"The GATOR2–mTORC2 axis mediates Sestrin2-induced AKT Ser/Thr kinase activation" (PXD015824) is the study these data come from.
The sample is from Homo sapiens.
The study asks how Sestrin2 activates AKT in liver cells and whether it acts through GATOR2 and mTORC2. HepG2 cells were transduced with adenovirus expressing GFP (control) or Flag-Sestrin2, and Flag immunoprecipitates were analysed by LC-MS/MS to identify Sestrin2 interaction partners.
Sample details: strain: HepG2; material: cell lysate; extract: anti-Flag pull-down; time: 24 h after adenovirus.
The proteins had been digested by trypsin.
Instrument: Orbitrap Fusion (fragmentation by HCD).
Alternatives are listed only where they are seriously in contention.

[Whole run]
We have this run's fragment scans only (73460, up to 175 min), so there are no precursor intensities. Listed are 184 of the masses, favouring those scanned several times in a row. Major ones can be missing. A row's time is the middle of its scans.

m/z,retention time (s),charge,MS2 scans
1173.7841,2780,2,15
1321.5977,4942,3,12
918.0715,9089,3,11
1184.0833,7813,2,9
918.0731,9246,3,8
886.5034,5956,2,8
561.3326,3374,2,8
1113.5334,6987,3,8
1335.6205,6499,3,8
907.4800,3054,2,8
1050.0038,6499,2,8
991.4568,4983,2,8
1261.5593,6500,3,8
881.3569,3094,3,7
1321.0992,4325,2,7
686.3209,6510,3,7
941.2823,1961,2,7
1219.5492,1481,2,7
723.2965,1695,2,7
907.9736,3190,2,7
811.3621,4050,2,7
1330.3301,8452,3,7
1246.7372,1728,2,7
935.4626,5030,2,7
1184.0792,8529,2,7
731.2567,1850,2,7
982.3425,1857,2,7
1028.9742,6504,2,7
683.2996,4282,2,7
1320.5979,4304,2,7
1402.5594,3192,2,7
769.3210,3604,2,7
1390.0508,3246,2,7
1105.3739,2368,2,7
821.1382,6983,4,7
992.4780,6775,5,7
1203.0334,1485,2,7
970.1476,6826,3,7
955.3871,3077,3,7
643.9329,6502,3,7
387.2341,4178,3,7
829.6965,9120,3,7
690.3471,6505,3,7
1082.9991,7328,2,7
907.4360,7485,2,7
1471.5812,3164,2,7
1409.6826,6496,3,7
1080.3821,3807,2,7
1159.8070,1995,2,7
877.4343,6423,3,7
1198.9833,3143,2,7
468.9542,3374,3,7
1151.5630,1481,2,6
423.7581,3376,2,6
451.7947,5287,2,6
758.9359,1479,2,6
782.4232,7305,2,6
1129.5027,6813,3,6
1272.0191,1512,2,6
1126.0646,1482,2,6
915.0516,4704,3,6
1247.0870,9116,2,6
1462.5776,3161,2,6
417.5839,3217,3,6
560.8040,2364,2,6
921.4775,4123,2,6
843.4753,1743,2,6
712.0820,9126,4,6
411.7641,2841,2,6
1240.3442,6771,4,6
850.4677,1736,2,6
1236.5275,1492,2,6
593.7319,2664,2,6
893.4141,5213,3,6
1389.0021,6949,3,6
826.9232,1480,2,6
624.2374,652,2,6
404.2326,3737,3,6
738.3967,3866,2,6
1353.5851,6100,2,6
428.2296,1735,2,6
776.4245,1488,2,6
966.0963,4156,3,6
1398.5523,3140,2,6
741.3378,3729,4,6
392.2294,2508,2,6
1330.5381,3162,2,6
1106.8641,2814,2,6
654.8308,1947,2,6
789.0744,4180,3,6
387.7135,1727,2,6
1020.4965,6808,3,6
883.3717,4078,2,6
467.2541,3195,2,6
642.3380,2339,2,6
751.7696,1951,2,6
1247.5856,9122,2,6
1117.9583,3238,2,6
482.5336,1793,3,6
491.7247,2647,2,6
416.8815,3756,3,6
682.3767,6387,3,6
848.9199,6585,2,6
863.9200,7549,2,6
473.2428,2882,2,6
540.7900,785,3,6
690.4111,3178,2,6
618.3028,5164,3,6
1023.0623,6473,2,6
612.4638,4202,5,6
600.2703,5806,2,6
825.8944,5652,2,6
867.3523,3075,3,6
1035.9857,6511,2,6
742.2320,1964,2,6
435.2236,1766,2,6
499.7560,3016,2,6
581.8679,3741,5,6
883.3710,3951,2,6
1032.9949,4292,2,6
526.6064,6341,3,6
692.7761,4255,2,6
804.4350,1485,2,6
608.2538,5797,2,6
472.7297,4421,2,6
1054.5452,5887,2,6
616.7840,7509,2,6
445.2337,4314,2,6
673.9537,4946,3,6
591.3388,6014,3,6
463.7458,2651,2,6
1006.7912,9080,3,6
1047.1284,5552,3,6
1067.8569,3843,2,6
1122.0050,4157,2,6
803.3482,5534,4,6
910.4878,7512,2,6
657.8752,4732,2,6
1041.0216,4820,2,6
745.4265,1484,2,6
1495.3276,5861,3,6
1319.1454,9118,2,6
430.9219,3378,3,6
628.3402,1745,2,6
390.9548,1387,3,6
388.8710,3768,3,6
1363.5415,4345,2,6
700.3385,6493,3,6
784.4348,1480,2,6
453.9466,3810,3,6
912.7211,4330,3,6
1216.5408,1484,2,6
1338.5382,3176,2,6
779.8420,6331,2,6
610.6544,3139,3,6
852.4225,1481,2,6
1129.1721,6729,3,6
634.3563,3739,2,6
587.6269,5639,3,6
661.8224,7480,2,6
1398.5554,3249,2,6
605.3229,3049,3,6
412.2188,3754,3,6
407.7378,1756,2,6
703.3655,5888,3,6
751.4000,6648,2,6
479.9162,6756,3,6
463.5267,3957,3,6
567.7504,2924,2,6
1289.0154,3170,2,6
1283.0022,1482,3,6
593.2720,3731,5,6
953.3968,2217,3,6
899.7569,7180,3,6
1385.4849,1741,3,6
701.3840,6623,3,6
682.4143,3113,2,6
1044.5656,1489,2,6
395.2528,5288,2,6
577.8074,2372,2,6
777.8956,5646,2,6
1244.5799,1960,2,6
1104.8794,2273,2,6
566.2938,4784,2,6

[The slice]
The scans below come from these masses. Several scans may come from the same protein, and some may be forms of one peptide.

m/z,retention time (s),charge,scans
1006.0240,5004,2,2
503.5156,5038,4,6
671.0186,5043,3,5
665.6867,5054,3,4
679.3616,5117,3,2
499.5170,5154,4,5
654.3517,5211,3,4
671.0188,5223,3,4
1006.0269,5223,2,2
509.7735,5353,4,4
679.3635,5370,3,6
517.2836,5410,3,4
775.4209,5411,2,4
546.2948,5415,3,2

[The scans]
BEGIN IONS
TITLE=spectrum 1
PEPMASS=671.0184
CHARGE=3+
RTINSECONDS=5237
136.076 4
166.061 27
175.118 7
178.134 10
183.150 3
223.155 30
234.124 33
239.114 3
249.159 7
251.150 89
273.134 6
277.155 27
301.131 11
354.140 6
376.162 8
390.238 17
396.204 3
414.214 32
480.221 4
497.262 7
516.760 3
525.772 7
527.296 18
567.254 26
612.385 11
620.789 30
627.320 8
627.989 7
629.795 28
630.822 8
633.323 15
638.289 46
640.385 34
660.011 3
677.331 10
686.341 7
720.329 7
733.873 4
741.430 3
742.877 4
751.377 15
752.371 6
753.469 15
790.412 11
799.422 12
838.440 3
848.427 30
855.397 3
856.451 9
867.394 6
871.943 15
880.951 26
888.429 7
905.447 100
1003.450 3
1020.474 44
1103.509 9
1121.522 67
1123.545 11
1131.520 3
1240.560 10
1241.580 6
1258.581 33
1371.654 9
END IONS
Suggested sequence: LHYLLLHTDGPLASSW[+31.9898]R (0.90)
Assigned peaks: 136.076 -> imm Y | 175.118 -> y1 | 223.155 -> a2 | 239.114 -> int. HT | 249.159 -> int. YL-28 | 251.150 -> b2 | 273.134 -> int. HY-28 | 277.155 -> int. YL | 301.131 -> int. HY | 354.140 -> int. HTD | 376.162 -> y2-17 | 390.238 -> int. YLL | 396.204 -> b3-18 | 414.214 -> b3 | 480.221 -> y3 | 527.296 -> b4 | 567.254 -> y4 | 612.385 -> a5 | 620.789 -> y11-18(2+) | 629.795 -> y11(2+) | 633.323 -> y16(3+) | 638.289 -> y5 | 640.385 -> b5 | 677.331 -> y12-18(2+) | 686.341 -> y12(2+) | 733.873 -> y13-18(2+) | 742.877 -> y13(2+) | 751.377 -> y6 | 753.469 -> b6 | 790.412 -> y14-18(2+) | 799.422 -> y14(2+) | 848.427 -> y7 | 871.943 -> y15-18(2+) | 880.951 -> y15(2+) | 888.429 -> y8-17 | 905.447 -> y8 | 1003.450 -> y9-17 | 1020.474 -> y9 | 1103.509 -> y10-18 | 1121.522 -> y10 | 1240.560 -> y11-18 | 1258.581 -> y11 | 1371.654 -> y12

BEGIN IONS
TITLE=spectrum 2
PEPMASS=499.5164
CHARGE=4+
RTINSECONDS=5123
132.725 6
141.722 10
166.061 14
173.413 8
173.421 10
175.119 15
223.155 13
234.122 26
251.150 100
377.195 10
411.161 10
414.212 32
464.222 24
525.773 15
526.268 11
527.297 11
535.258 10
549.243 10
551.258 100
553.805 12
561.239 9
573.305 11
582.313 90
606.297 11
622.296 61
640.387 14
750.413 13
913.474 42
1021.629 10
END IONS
Relative to scan 1, this peptide measures about 16.00 Da lighter. The peaks in common include that scan's b2, b3, b4, b5 and y1. Moved by the same mass: scan 1's y3 to 464.222, y4 to 551.258, y5 to 622.296.
Suggested sequence: LHYLLLHTDGPLASSW[+15.9949]R (0.90)
Assigned peaks: 175.119 -> y1 | 223.155 -> a2 | 251.150 -> b2 | 377.195 -> y2 | 411.161 -> int. HTDG | 414.212 -> b3 | 464.222 -> y3 | 527.297 -> b4 | 551.258 -> y4 | 553.805 -> b9(2+) | 573.305 -> b10-18(2+) | 582.313 -> b10(2+) | 622.296 -> y5 | 640.387 -> b5

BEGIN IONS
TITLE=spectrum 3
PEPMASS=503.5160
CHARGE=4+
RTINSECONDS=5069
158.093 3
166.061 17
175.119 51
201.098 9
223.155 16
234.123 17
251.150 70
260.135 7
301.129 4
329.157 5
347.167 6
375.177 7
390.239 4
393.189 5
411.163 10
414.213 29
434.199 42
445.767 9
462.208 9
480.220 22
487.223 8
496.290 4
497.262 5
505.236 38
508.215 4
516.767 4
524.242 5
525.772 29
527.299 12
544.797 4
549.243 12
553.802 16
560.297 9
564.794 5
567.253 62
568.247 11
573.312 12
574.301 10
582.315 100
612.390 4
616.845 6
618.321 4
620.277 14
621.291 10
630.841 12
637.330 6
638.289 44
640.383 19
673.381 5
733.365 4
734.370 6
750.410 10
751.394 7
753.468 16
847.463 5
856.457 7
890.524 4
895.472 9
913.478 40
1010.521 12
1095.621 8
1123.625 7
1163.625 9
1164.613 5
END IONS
Same neutral mass as scan 1, in a different charge state, but 3 min earlier. Shared peaks include scan 1's b3, b4, b5, b6, y1, y3, y4 and y5.
Suggested sequence: LHYLLLHTDGPLASSW[+31.9898]R (0.90)
Assigned peaks: 158.093 -> y1-17 | 175.119 -> y1 | 223.155 -> a2 | 251.150 -> b2 | 301.129 -> int. HY | 375.177 -> y2-18 | 390.239 -> int. YLL | 393.189 -> y2 | 411.163 -> int. HTDG | 414.213 -> b3 | 445.767 -> b7(2+) | 462.208 -> y3-18 | 480.220 -> y3 | 496.290 -> b8(2+) | 527.299 -> b4 | 544.797 -> b9-18(2+) | 549.243 -> y4-18 | 553.802 -> b9(2+) | 567.253 -> y4 | 573.312 -> b10-18(2+) | 582.315 -> b10(2+) | 612.390 -> a5 | 620.277 -> y5-18 | 630.841 -> b11(2+) | 638.289 -> y5 | 640.383 -> b5 | 733.365 -> y6-18 | 734.370 -> y13-17(2+) | 753.468 -> b6 | 890.524 -> b7 | 1163.625 -> b10

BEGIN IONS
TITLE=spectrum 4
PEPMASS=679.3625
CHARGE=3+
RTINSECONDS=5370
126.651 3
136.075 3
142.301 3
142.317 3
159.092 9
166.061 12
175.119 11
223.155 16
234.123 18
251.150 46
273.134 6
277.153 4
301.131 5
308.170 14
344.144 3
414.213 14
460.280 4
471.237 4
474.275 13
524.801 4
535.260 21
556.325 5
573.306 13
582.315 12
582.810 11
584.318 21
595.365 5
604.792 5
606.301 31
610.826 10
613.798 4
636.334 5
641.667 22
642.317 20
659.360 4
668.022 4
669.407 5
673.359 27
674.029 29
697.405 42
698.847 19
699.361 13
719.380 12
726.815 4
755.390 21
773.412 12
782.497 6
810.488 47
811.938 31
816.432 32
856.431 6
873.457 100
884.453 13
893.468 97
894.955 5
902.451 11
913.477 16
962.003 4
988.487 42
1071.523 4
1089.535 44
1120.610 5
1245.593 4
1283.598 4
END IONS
Suggested sequence: LHYLLLH[+57.0215]TDGPLASSWR (0.25); or none of these (0.75)
Assigned peaks: 136.075 -> imm Y | 159.092 -> imm W | 175.119 -> y1 | 223.155 -> a2 | 251.150 -> b2 | 273.134 -> int. HY-28 | 277.153 -> int. YL | 301.131 -> int. HY | 308.170 -> int. LH[+57.0215] | 414.213 -> b3 | 474.275 -> b7(2+) | 524.801 -> b8(2+) | 535.260 -> y4 | 573.306 -> b9-18(2+) | 582.315 -> b9(2+) | 606.301 -> y5 | 610.826 -> b10(2+) | 641.667 -> y16(3+) | 642.317 -> y11(2+) | 659.360 -> b11(2+) | 673.359 -> parent-18(3+) | 698.847 -> y12(2+) | 719.380 -> y6 | 755.390 -> y13(2+) | 811.938 -> y14(2+) | 816.432 -> y7 | 856.431 -> y8-17 | 873.457 -> y8 | 884.453 -> y15-18(2+) | 893.468 -> y15(2+) | 962.003 -> y16(2+) | 988.487 -> y9 | 1071.523 -> y10-18 | 1089.535 -> y10 | 1283.598 -> y11

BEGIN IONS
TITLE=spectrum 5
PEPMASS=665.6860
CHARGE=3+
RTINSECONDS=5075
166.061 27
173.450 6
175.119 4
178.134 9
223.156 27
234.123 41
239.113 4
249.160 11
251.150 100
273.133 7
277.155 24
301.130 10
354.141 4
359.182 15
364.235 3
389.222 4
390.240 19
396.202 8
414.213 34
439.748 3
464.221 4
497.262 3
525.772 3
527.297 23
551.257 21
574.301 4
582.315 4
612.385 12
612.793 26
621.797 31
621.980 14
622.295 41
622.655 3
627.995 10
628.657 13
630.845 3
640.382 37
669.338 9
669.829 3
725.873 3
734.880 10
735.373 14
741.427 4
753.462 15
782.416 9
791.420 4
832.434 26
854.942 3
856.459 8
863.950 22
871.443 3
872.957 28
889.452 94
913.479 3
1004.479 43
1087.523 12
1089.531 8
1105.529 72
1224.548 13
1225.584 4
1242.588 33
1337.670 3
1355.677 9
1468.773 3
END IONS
The same neutral mass as scan 2, in a different charge state. Shared peaks include that scan's b3, b4, b5, b10(2+), y1, y3, y4 and y5.
Suggested sequence: LHYLLLHTDGPLASSW[+15.9949]R (0.75); or none of these (0.25)
Assigned peaks: 175.119 -> y1 | 223.156 -> a2 | 239.113 -> int. HT | 249.160 -> int. YL-28 | 251.150 -> b2 | 273.133 -> int. HY-28 | 277.155 -> int. YL | 301.130 -> int. HY | 354.141 -> int. HTD | 359.182 -> y6-18(2+) | 364.235 -> int. LLH | 390.240 -> int. YLL | 396.202 -> b3-18 | 414.213 -> b3 | 464.221 -> y3 | 527.297 -> b4 | 551.257 -> y4 | 582.315 -> b10(2+) | 612.385 -> a5 | 612.793 -> y11-18(2+) | 621.797 -> y11(2+) | 622.295 -> y5 | 627.995 -> y16(3+) | 630.845 -> b11(2+) | 640.382 -> b5 | 669.338 -> y12-18(2+) | 669.829 -> y12-17(2+) | 725.873 -> y13-18(2+) | 734.880 -> y13(2+) | 735.373 -> y6 | 753.462 -> b6 | 782.416 -> y14-18(2+) | 791.420 -> y14(2+) | 832.434 -> y7 | 863.950 -> y15-18(2+) | 871.443 -> y8-18 | 872.957 -> y15(2+) | 889.452 -> y8 | 1004.479 -> y9 | 1087.523 -> y10-18 | 1105.529 -> y10 | 1242.588 -> y11 | 1337.670 -> y12-18 | 1355.677 -> y12

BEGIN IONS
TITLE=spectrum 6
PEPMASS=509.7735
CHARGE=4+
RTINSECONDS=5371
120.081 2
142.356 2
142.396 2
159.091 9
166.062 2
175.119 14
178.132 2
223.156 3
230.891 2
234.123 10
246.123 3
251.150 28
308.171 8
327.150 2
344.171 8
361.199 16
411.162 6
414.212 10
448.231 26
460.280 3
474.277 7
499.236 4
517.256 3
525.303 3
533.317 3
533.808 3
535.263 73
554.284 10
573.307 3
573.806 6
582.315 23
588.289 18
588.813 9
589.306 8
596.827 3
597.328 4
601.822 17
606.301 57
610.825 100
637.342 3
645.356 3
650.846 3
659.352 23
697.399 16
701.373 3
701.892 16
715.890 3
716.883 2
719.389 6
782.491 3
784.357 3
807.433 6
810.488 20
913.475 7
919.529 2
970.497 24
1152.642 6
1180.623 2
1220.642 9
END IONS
Suggested sequence: unknown

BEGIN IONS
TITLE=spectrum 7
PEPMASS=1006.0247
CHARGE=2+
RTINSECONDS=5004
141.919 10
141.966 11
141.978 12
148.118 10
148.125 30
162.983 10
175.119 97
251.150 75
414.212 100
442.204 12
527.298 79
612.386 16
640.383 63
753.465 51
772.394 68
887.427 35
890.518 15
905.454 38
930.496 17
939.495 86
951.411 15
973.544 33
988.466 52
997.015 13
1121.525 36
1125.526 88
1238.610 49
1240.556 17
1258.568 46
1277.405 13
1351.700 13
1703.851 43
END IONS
The same neutral mass as scan 3, in a different charge state. The peaks in common include scan 3's b2, b3, b4, b5, b6, b7 and y1.
Suggested sequence: LHYLLLHTDGPLASSW[+31.9898]R (0.80); or none of these (0.20)
Assigned peaks: 175.119 -> y1 | 251.150 -> b2 | 414.212 -> b3 | 527.298 -> b4 | 612.386 -> a5 | 640.383 -> b5 | 753.465 -> b6 | 887.427 -> y8-18 | 890.518 -> b7 | 905.454 -> y8 | 997.015 -> parent-18(2+) | 1121.525 -> y10 | 1240.556 -> y11-18 | 1258.568 -> y11

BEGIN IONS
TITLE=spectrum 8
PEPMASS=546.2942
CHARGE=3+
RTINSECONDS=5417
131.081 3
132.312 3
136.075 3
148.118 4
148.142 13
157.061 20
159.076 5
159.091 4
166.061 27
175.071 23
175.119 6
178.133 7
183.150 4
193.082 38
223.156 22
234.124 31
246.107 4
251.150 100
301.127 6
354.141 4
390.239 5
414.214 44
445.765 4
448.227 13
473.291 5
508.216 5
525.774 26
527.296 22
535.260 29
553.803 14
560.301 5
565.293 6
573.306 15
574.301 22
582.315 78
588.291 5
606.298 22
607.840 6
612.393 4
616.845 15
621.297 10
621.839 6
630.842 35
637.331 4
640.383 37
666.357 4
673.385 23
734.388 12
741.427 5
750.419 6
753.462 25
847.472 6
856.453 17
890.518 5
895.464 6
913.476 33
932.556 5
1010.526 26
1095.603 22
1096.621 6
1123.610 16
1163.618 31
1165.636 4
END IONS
Relative to scan 2, this peptide measures about 358.18 Da lighter. Shared peaks include scan 2's b2, b3, b4, b5, b9(2+) and b10(2+). Moved by the same mass: that scan's y4 to 193.082 (y2 here).
Suggested sequence: LHYLLLHTDGPLASS (0.99)
Assigned peaks: 131.081 -> int. AS-28 | 136.075 -> imm Y | 159.076 -> int. AS | 175.071 -> y2-18 | 193.082 -> y2 | 223.156 -> a2 | 246.107 -> y3-18 | 251.150 -> b2 | 301.127 -> int. HY | 354.141 -> int. HTD | 390.239 -> int. YLL | 414.214 -> b3 | 445.765 -> b7(2+) | 527.296 -> b4 | 553.803 -> b9(2+) | 573.306 -> b10-18(2+) | 582.315 -> b10(2+) | 621.839 -> b11-18(2+) | 630.842 -> b11(2+) | 640.383 -> b5 | 753.462 -> b6 | 890.518 -> b7 | 1163.618 -> b10

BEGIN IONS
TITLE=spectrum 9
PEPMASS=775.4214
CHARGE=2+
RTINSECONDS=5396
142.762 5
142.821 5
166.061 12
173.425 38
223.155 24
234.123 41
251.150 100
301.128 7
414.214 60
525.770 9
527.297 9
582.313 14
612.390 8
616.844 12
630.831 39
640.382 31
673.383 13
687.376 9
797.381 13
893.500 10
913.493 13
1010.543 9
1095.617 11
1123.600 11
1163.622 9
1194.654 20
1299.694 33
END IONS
Against scan 8, the neutral mass is about 87.03 Da lighter. Recurring here: that scan's b2, b3, b4, b5, b10 and b10(2+).
Suggested sequence: LHYLLLHTDGPLAS (0.99)
Assigned peaks: 223.155 -> a2 | 251.150 -> b2 | 301.128 -> int. HY | 414.214 -> b3 | 527.297 -> b4 | 582.313 -> b10(2+) | 612.390 -> a5 | 640.382 -> b5 | 687.376 -> b12(2+) | 797.381 -> y8 | 1163.622 -> b10 | 1299.694 -> y12

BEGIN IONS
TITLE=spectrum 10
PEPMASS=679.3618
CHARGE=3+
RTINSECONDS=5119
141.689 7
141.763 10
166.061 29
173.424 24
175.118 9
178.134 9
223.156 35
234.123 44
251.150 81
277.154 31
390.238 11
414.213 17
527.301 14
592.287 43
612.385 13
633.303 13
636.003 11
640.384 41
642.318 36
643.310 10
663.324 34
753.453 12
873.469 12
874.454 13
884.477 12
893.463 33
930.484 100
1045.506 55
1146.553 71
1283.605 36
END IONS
Suggested sequence: no reliable match

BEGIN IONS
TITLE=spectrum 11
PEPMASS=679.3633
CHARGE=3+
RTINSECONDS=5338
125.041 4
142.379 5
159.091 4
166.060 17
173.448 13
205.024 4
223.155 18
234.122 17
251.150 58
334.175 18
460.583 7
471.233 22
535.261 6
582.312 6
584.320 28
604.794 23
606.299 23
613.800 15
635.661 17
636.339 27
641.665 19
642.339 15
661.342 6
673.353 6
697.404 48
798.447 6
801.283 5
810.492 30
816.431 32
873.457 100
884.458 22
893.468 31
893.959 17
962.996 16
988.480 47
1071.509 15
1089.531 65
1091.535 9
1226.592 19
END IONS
Suggested sequence: unknown

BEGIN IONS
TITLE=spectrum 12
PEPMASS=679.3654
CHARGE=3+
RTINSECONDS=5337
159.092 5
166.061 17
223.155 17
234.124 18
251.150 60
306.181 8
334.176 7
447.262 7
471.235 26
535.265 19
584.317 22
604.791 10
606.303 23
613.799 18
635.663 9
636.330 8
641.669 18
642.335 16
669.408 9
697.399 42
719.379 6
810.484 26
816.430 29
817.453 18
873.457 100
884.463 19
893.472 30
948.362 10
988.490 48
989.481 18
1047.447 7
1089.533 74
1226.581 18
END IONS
Suggested sequence: not identified

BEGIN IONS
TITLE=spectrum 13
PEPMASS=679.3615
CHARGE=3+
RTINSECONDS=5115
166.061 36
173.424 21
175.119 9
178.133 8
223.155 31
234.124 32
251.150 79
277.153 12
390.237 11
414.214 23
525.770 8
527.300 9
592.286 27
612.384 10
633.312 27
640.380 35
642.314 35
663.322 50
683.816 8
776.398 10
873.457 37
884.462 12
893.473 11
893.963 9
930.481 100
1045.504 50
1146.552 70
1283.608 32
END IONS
Suggested sequence: no reliable match

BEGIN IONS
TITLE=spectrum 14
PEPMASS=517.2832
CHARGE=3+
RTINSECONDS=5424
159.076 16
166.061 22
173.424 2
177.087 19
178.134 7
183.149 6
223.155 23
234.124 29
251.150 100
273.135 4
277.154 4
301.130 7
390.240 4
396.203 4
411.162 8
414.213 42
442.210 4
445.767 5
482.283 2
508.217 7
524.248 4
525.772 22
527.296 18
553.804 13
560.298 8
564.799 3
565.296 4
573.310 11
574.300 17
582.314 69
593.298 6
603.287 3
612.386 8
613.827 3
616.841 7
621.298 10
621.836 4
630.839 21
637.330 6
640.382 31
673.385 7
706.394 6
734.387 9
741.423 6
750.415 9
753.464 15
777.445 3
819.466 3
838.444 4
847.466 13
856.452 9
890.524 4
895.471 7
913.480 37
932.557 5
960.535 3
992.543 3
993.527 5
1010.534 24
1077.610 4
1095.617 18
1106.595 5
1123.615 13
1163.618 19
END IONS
Same neutral mass as scan 9, at another charge and at about the same time. Recurring here: that scan's b2, b3, b4, b5, b10 and b10(2+).
Suggested sequence: LHYLLLHTDGPLAS (0.99)
Assigned peaks: 159.076 -> y2-18 | 177.087 -> y2 | 223.155 -> a2 | 251.150 -> b2 | 273.135 -> int. HY-28 | 277.154 -> int. YL | 301.130 -> int. HY | 390.240 -> int. YLL | 396.203 -> b3-18 | 411.162 -> int. HTDG | 414.213 -> b3 | 445.767 -> b7(2+) | 527.296 -> b4 | 553.804 -> b9(2+) | 573.310 -> b10-18(2+) | 582.314 -> b10(2+) | 612.386 -> a5 | 621.836 -> b11-18(2+) | 630.839 -> b11(2+) | 640.382 -> b5 | 753.464 -> b6 | 890.524 -> b7 | 1106.595 -> b9 | 1163.618 -> b10

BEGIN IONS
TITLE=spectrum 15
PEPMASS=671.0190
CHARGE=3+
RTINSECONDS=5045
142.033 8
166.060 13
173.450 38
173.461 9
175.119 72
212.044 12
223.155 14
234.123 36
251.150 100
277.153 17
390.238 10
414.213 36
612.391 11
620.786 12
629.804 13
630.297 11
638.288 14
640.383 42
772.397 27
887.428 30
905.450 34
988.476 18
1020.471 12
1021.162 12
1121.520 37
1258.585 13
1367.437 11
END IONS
Same neutral mass as scan 3, at another charge and at about the same time. The peaks in common include scan 3's b2, b3, b5, y1 and y5.
Suggested sequence: LHYLLLHTDGPLASSW[+31.9898]R (0.85); or none of these (0.15)
Assigned peaks: 175.119 -> y1 | 223.155 -> a2 | 251.150 -> b2 | 277.153 -> int. YL | 390.238 -> int. YLL | 414.213 -> b3 | 612.391 -> a5 | 620.786 -> y11-18(2+) | 629.804 -> y11(2+) | 638.288 -> y5 | 640.383 -> b5 | 887.428 -> y8-18 | 905.450 -> y8 | 1020.471 -> y9 | 1121.520 -> y10 | 1258.585 -> y11

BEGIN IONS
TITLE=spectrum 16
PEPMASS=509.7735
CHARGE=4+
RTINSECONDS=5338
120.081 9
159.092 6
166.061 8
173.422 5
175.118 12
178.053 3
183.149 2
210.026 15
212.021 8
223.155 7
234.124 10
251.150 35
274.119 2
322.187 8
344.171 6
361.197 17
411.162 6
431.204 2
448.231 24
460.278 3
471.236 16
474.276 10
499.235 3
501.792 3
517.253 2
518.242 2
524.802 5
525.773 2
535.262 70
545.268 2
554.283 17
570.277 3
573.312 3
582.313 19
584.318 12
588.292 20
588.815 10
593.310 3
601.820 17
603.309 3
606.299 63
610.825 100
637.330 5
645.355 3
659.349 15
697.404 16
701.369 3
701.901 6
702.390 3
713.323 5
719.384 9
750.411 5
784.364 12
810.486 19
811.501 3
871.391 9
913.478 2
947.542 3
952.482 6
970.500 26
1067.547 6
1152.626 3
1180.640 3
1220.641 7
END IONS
Suggested sequence: [+57.0215]-LHYLLLHTDGPLASSWR (0.25); or none of these (0.75)
Assigned peaks: 159.092 -> imm W | 175.118 -> y1 | 223.155 -> int. LH-28 | 251.150 -> int. LH | 274.119 -> int. SW | 344.171 -> y2-17 | 361.197 -> y2 | 411.162 -> int. HTDG | 431.204 -> y3-17 | 448.231 -> y3 | 471.236 -> b3 | 474.276 -> b7(2+) | 517.253 -> y4-18 | 524.802 -> b8(2+) | 535.262 -> y4 | 545.268 -> y10(2+) | 573.312 -> b9-18(2+) | 582.313 -> b9(2+) | 584.318 -> b4 | 588.292 -> y5-18 | 601.820 -> b10-18(2+) | 606.299 -> y5 | 610.825 -> b10(2+) | 659.349 -> b11(2+) | 697.404 -> b5 | 701.369 -> y6-18 | 719.384 -> y6 | 810.486 -> b6 | 947.542 -> b7 | 1220.641 -> b10

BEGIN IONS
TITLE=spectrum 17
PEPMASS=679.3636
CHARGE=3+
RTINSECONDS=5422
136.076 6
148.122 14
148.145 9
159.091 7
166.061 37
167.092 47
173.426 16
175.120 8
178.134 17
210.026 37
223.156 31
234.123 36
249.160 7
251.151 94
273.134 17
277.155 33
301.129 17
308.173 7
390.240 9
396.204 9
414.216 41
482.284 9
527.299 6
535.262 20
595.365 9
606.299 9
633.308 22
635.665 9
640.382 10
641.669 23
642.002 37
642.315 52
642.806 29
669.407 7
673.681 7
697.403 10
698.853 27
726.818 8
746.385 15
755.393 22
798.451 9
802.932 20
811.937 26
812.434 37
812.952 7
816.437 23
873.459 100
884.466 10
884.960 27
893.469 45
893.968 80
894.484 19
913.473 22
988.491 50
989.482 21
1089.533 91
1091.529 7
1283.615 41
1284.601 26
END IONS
Relative to scan 15, this peptide measures about 25.03 Da heavier. Shared peaks include scan 15's b2, b3, b5 and y1. Shifted by that mass, divided by the ion's charge: that scan's y11 to 1283.615, y11(2+) to 642.315.
Suggested sequence: LHYLLLH[+57.0215]TDGPLASSWR (0.90)
Assigned peaks: 136.076 -> imm Y | 159.091 -> imm W | 175.120 -> y1 | 223.156 -> a2 | 249.160 -> int. YL-28 | 251.151 -> b2 | 273.134 -> int. HY-28 | 277.155 -> int. YL | 301.129 -> int. HY | 308.173 -> int. LH[+57.0215] | 390.240 -> int. YLL | 396.204 -> b3-18 | 414.216 -> b3 | 527.299 -> b4 | 535.262 -> y4 | 606.299 -> y5 | 633.308 -> y11-18(2+) | 640.382 -> b5 | 641.669 -> y16(3+) | 642.002 -> y16(3+)+i | 642.315 -> y11(2+) | 673.681 -> parent-17(3+) | 698.853 -> y12(2+) | 746.385 -> y13-18(2+) | 755.393 -> y13(2+) | 802.932 -> y14-18(2+) | 811.937 -> y14(2+) | 812.434 -> y14(2+)+i | 816.437 -> y7 | 873.459 -> y8 | 884.466 -> y15-18(2+) | 884.960 -> y15-17(2+) | 893.469 -> y15(2+) | 893.968 -> y15(2+)+i | 988.491 -> y9 | 1089.533 -> y10 | 1283.615 -> y11

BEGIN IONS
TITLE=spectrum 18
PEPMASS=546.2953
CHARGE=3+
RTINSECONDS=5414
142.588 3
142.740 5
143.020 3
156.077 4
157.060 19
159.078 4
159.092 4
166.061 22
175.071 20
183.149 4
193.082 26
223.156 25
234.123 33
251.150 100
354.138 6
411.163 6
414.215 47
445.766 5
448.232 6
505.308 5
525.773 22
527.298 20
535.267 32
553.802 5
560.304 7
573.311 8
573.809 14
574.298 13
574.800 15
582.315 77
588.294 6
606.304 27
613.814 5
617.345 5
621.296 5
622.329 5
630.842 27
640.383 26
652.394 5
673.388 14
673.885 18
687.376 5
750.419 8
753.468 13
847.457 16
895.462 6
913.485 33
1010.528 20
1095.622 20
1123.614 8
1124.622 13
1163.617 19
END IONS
Same precursor as scan 8 and at about the same time. Recurring here: scan 8's b5, b6, b7(2+), b9(2+), b10, b10(2+), b11(2+) and y2.
Suggested sequence: LHYLLLHTDGPLASS (0.99)
Assigned peaks: 159.078 -> int. AS | 175.071 -> y2-18 | 193.082 -> y2 | 223.156 -> a2 | 251.150 -> b2 | 411.163 -> int. HTDG | 414.215 -> b3 | 445.766 -> b7(2+) | 527.298 -> b4 | 553.802 -> b9(2+) | 573.311 -> b10-18(2+) | 582.315 -> b10(2+) | 630.842 -> b11(2+) | 640.383 -> b5 | 753.468 -> b6 | 1163.617 -> b10

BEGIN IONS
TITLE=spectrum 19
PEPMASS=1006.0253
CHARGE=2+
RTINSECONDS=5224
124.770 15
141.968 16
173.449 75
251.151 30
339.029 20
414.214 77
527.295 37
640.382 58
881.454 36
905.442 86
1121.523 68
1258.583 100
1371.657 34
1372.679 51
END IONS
Suggested sequence: LHYLLLHTDGPLASSW[+31.9898]R (0.35); or none of these (0.65)
Assigned peaks: 251.151 -> b2 | 414.214 -> b3 | 527.295 -> b4 | 640.382 -> b5 | 905.442 -> y8 | 1121.523 -> y10 | 1258.583 -> y11 | 1371.657 -> y12

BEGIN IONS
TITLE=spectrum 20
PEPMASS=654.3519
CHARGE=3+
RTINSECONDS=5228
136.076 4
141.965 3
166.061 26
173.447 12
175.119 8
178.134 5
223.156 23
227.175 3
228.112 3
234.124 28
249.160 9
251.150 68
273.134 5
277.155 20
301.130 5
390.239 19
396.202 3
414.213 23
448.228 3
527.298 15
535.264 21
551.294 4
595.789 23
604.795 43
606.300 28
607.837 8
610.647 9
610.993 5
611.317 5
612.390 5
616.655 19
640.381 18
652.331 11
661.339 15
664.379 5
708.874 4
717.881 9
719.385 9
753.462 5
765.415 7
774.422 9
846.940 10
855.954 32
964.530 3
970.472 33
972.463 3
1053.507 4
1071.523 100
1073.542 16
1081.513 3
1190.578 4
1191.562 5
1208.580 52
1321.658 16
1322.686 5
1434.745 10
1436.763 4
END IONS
Relative to scan 17, the neutral mass is about 75.04 Da lighter. The peaks in common include that scan's b2, b3, b4, b5, y1, y4 and y5. Moved by the same mass, divided by the ion's charge: scan 17's y11 to 1208.580, y11(2+) to 604.795, y12(2+) to 661.339, y13(2+) to 717.881, y14(2+) to 774.422.
Suggested sequence: LHYLLLHTD[-18.0106]GPLASSWR (0.85); or none of these (0.15)
Assigned peaks: 136.076 -> imm Y | 175.119 -> y1 | 223.156 -> a2 | 227.175 -> int. LL | 249.160 -> int. YL-28 | 251.150 -> b2 | 273.134 -> int. HY-28 | 277.155 -> int. YL | 301.130 -> int. HY | 390.239 -> int. YLL | 396.202 -> b3-18 | 414.213 -> b3 | 448.228 -> y3 | 527.298 -> b4 | 535.264 -> y4 | 595.789 -> y11-18(2+) | 604.795 -> y11(2+) | 606.300 -> y5 | 612.390 -> a5 | 616.655 -> y16(3+) | 640.381 -> b5 | 652.331 -> y12-18(2+) | 661.339 -> y12(2+) | 708.874 -> y13-18(2+) | 717.881 -> y13(2+) | 719.385 -> y6 | 753.462 -> b6 | 765.415 -> y14-18(2+) | 774.422 -> y14(2+) | 846.940 -> y15-18(2+) | 855.954 -> y15(2+) | 970.472 -> y9 | 1053.507 -> y10-18 | 1071.523 -> y10 | 1190.578 -> y11-18 | 1191.562 -> y11-17 | 1208.580 -> y11 | 1321.658 -> y12 | 1434.745 -> y13

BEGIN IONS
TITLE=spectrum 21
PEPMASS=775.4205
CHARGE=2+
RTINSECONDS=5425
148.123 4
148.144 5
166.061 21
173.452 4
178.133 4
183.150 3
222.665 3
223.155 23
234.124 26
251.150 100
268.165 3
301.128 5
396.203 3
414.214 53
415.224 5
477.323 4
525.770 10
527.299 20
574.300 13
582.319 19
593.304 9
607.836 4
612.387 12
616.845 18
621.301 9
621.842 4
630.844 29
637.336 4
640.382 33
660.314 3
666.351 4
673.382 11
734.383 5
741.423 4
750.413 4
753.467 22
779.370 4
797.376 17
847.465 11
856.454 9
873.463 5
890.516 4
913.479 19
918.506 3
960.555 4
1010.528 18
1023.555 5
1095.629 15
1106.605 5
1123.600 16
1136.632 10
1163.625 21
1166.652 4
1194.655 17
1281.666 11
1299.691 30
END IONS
The same neutral mass as scan 14, at another charge and at about the same time. The peaks in common include scan 14's b4, b5, b6, b7, b9, b10, b10(2+) and b11(2+).
Suggested sequence: LHYLLLHTDGPLAS (0.99)
Assigned peaks: 223.155 -> a2 | 251.150 -> b2 | 268.165 -> int. GPL | 301.128 -> int. HY | 396.203 -> b3-18 | 414.214 -> b3 | 527.299 -> b4 | 582.319 -> b10(2+) | 612.387 -> a5 | 621.842 -> b11-18(2+) | 630.844 -> b11(2+) | 640.382 -> b5 | 660.314 -> y7 | 753.467 -> b6 | 779.370 -> y8-18 | 797.376 -> y8 | 890.516 -> b7 | 1023.555 -> y10 | 1106.605 -> b9 | 1136.632 -> y11 | 1163.625 -> b10 | 1281.666 -> y12-18 | 1299.691 -> y12

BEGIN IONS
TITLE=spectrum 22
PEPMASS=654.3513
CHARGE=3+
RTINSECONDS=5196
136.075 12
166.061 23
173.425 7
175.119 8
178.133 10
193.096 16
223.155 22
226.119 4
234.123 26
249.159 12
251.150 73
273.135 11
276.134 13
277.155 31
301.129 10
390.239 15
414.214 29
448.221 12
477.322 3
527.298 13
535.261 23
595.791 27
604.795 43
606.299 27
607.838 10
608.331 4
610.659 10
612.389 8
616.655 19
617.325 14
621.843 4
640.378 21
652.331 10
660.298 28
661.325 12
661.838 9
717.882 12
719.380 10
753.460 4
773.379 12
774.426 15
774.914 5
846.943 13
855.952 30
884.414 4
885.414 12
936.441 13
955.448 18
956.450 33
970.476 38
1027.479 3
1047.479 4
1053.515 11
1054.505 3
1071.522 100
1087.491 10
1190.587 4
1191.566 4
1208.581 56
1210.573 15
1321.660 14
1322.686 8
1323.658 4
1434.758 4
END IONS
Same precursor as scan 20. Recurring here: that scan's y11, y11(2+), y12, y13, y13(2+), y14(2+), y15(2+) and y16(3+).
Suggested sequence: LHYLLLHTD[-18.0106]GPLASSWR (0.85); or none of these (0.15)
Assigned peaks: 136.075 -> imm Y | 175.119 -> y1 | 223.155 -> a2 | 249.159 -> int. YL-28 | 251.150 -> b2 | 273.135 -> int. HY-28 | 277.155 -> int. YL | 301.129 -> int. HY | 390.239 -> int. YLL | 414.214 -> b3 | 477.322 -> int. LLLH | 527.298 -> b4 | 535.261 -> y4 | 595.791 -> y11-18(2+) | 604.795 -> y11(2+) | 606.299 -> y5 | 612.389 -> a5 | 616.655 -> y16(3+) | 621.843 -> b11(2+) | 640.378 -> b5 | 652.331 -> y12-18(2+) | 717.882 -> y13(2+) | 719.380 -> y6 | 753.460 -> b6 | 774.426 -> y14(2+) | 846.943 -> y15-18(2+) | 855.952 -> y15(2+) | 970.476 -> y9 | 1053.515 -> y10-18 | 1054.505 -> y10-17 | 1071.522 -> y10 | 1190.587 -> y11-18 | 1191.566 -> y11-17 | 1208.581 -> y11 | 1321.660 -> y12 | 1434.758 -> y13

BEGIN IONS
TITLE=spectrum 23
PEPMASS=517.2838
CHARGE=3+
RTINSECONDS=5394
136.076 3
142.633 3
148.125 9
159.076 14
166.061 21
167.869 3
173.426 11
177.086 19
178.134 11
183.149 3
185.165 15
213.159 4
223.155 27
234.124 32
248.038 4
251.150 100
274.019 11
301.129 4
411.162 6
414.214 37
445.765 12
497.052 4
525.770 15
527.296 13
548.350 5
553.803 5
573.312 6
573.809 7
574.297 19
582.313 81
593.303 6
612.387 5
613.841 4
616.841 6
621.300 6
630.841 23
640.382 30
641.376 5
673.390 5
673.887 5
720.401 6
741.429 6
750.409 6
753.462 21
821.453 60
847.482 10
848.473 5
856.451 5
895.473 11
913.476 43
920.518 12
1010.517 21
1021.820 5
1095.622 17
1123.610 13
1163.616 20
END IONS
Same neutral mass as scan 9, at another charge and at about the same time. The peaks in common include scan 9's b2, b3, b4, b5, b10 and b10(2+).
Suggested sequence: LHYLLLHTDGPLAS (0.99)
Assigned peaks: 136.076 -> imm Y | 159.076 -> y2-18 | 177.086 -> y2 | 223.155 -> a2 | 251.150 -> b2 | 301.129 -> int. HY | 411.162 -> int. HTDG | 414.214 -> b3 | 445.765 -> b7(2+) | 527.296 -> b4 | 553.803 -> b9(2+) | 573.312 -> b10-18(2+) | 573.809 -> b10-18(2+)+i | 582.313 -> b10(2+) | 612.387 -> a5 | 630.841 -> b11(2+) | 640.382 -> b5 | 753.462 -> b6 | 1163.616 -> b10

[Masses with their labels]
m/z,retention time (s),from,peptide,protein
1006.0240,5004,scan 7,LHYLLLHTDGPLASSW[+31.9898]R (uncertain),"SESN2, if the peptide is right"
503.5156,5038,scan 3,LHYLLLHTDGPLASSW[+31.9898]R,SESN2
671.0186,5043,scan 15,LHYLLLHTDGPLASSW[+31.9898]R,SESN2
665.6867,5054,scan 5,LHYLLLHTDGPLASSW[+15.9949]R (uncertain),"SESN2, if the peptide is right"
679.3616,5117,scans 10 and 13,no label,-
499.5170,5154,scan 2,LHYLLLHTDGPLASSW[+15.9949]R,SESN2
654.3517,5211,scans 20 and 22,LHYLLLHTD[-18.0106]GPLASSWR,SESN2
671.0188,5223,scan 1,LHYLLLHTDGPLASSW[+31.9898]R,SESN2
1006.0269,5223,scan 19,LHYLLLHTDGPLASSW[+31.9898]R (only a guess),"SESN2, if the peptide is right"
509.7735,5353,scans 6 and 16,[+57.0215]-LHYLLLHTDGPLASSWR (only a guess),"SESN2, if the peptide is right"
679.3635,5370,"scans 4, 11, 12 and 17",LHYLLLH[+57.0215]TDGPLASSWR,SESN2
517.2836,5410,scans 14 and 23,LHYLLLHTDGPLAS,SESN2
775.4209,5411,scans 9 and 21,LHYLLLHTDGPLAS,SESN2
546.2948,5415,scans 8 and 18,LHYLLLHTDGPLASS,SESN2

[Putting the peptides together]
- Scans 1, 2, 3, 8, 9, 14, 15, 17, 18, 20, 21, 22 and 23: 3 peptides of Sestrin-2 (SESN2, P58004). These scans cover residues 96-112 of its 480 residues. Scans 4, 5, 7, 16 and 19 may belong here too.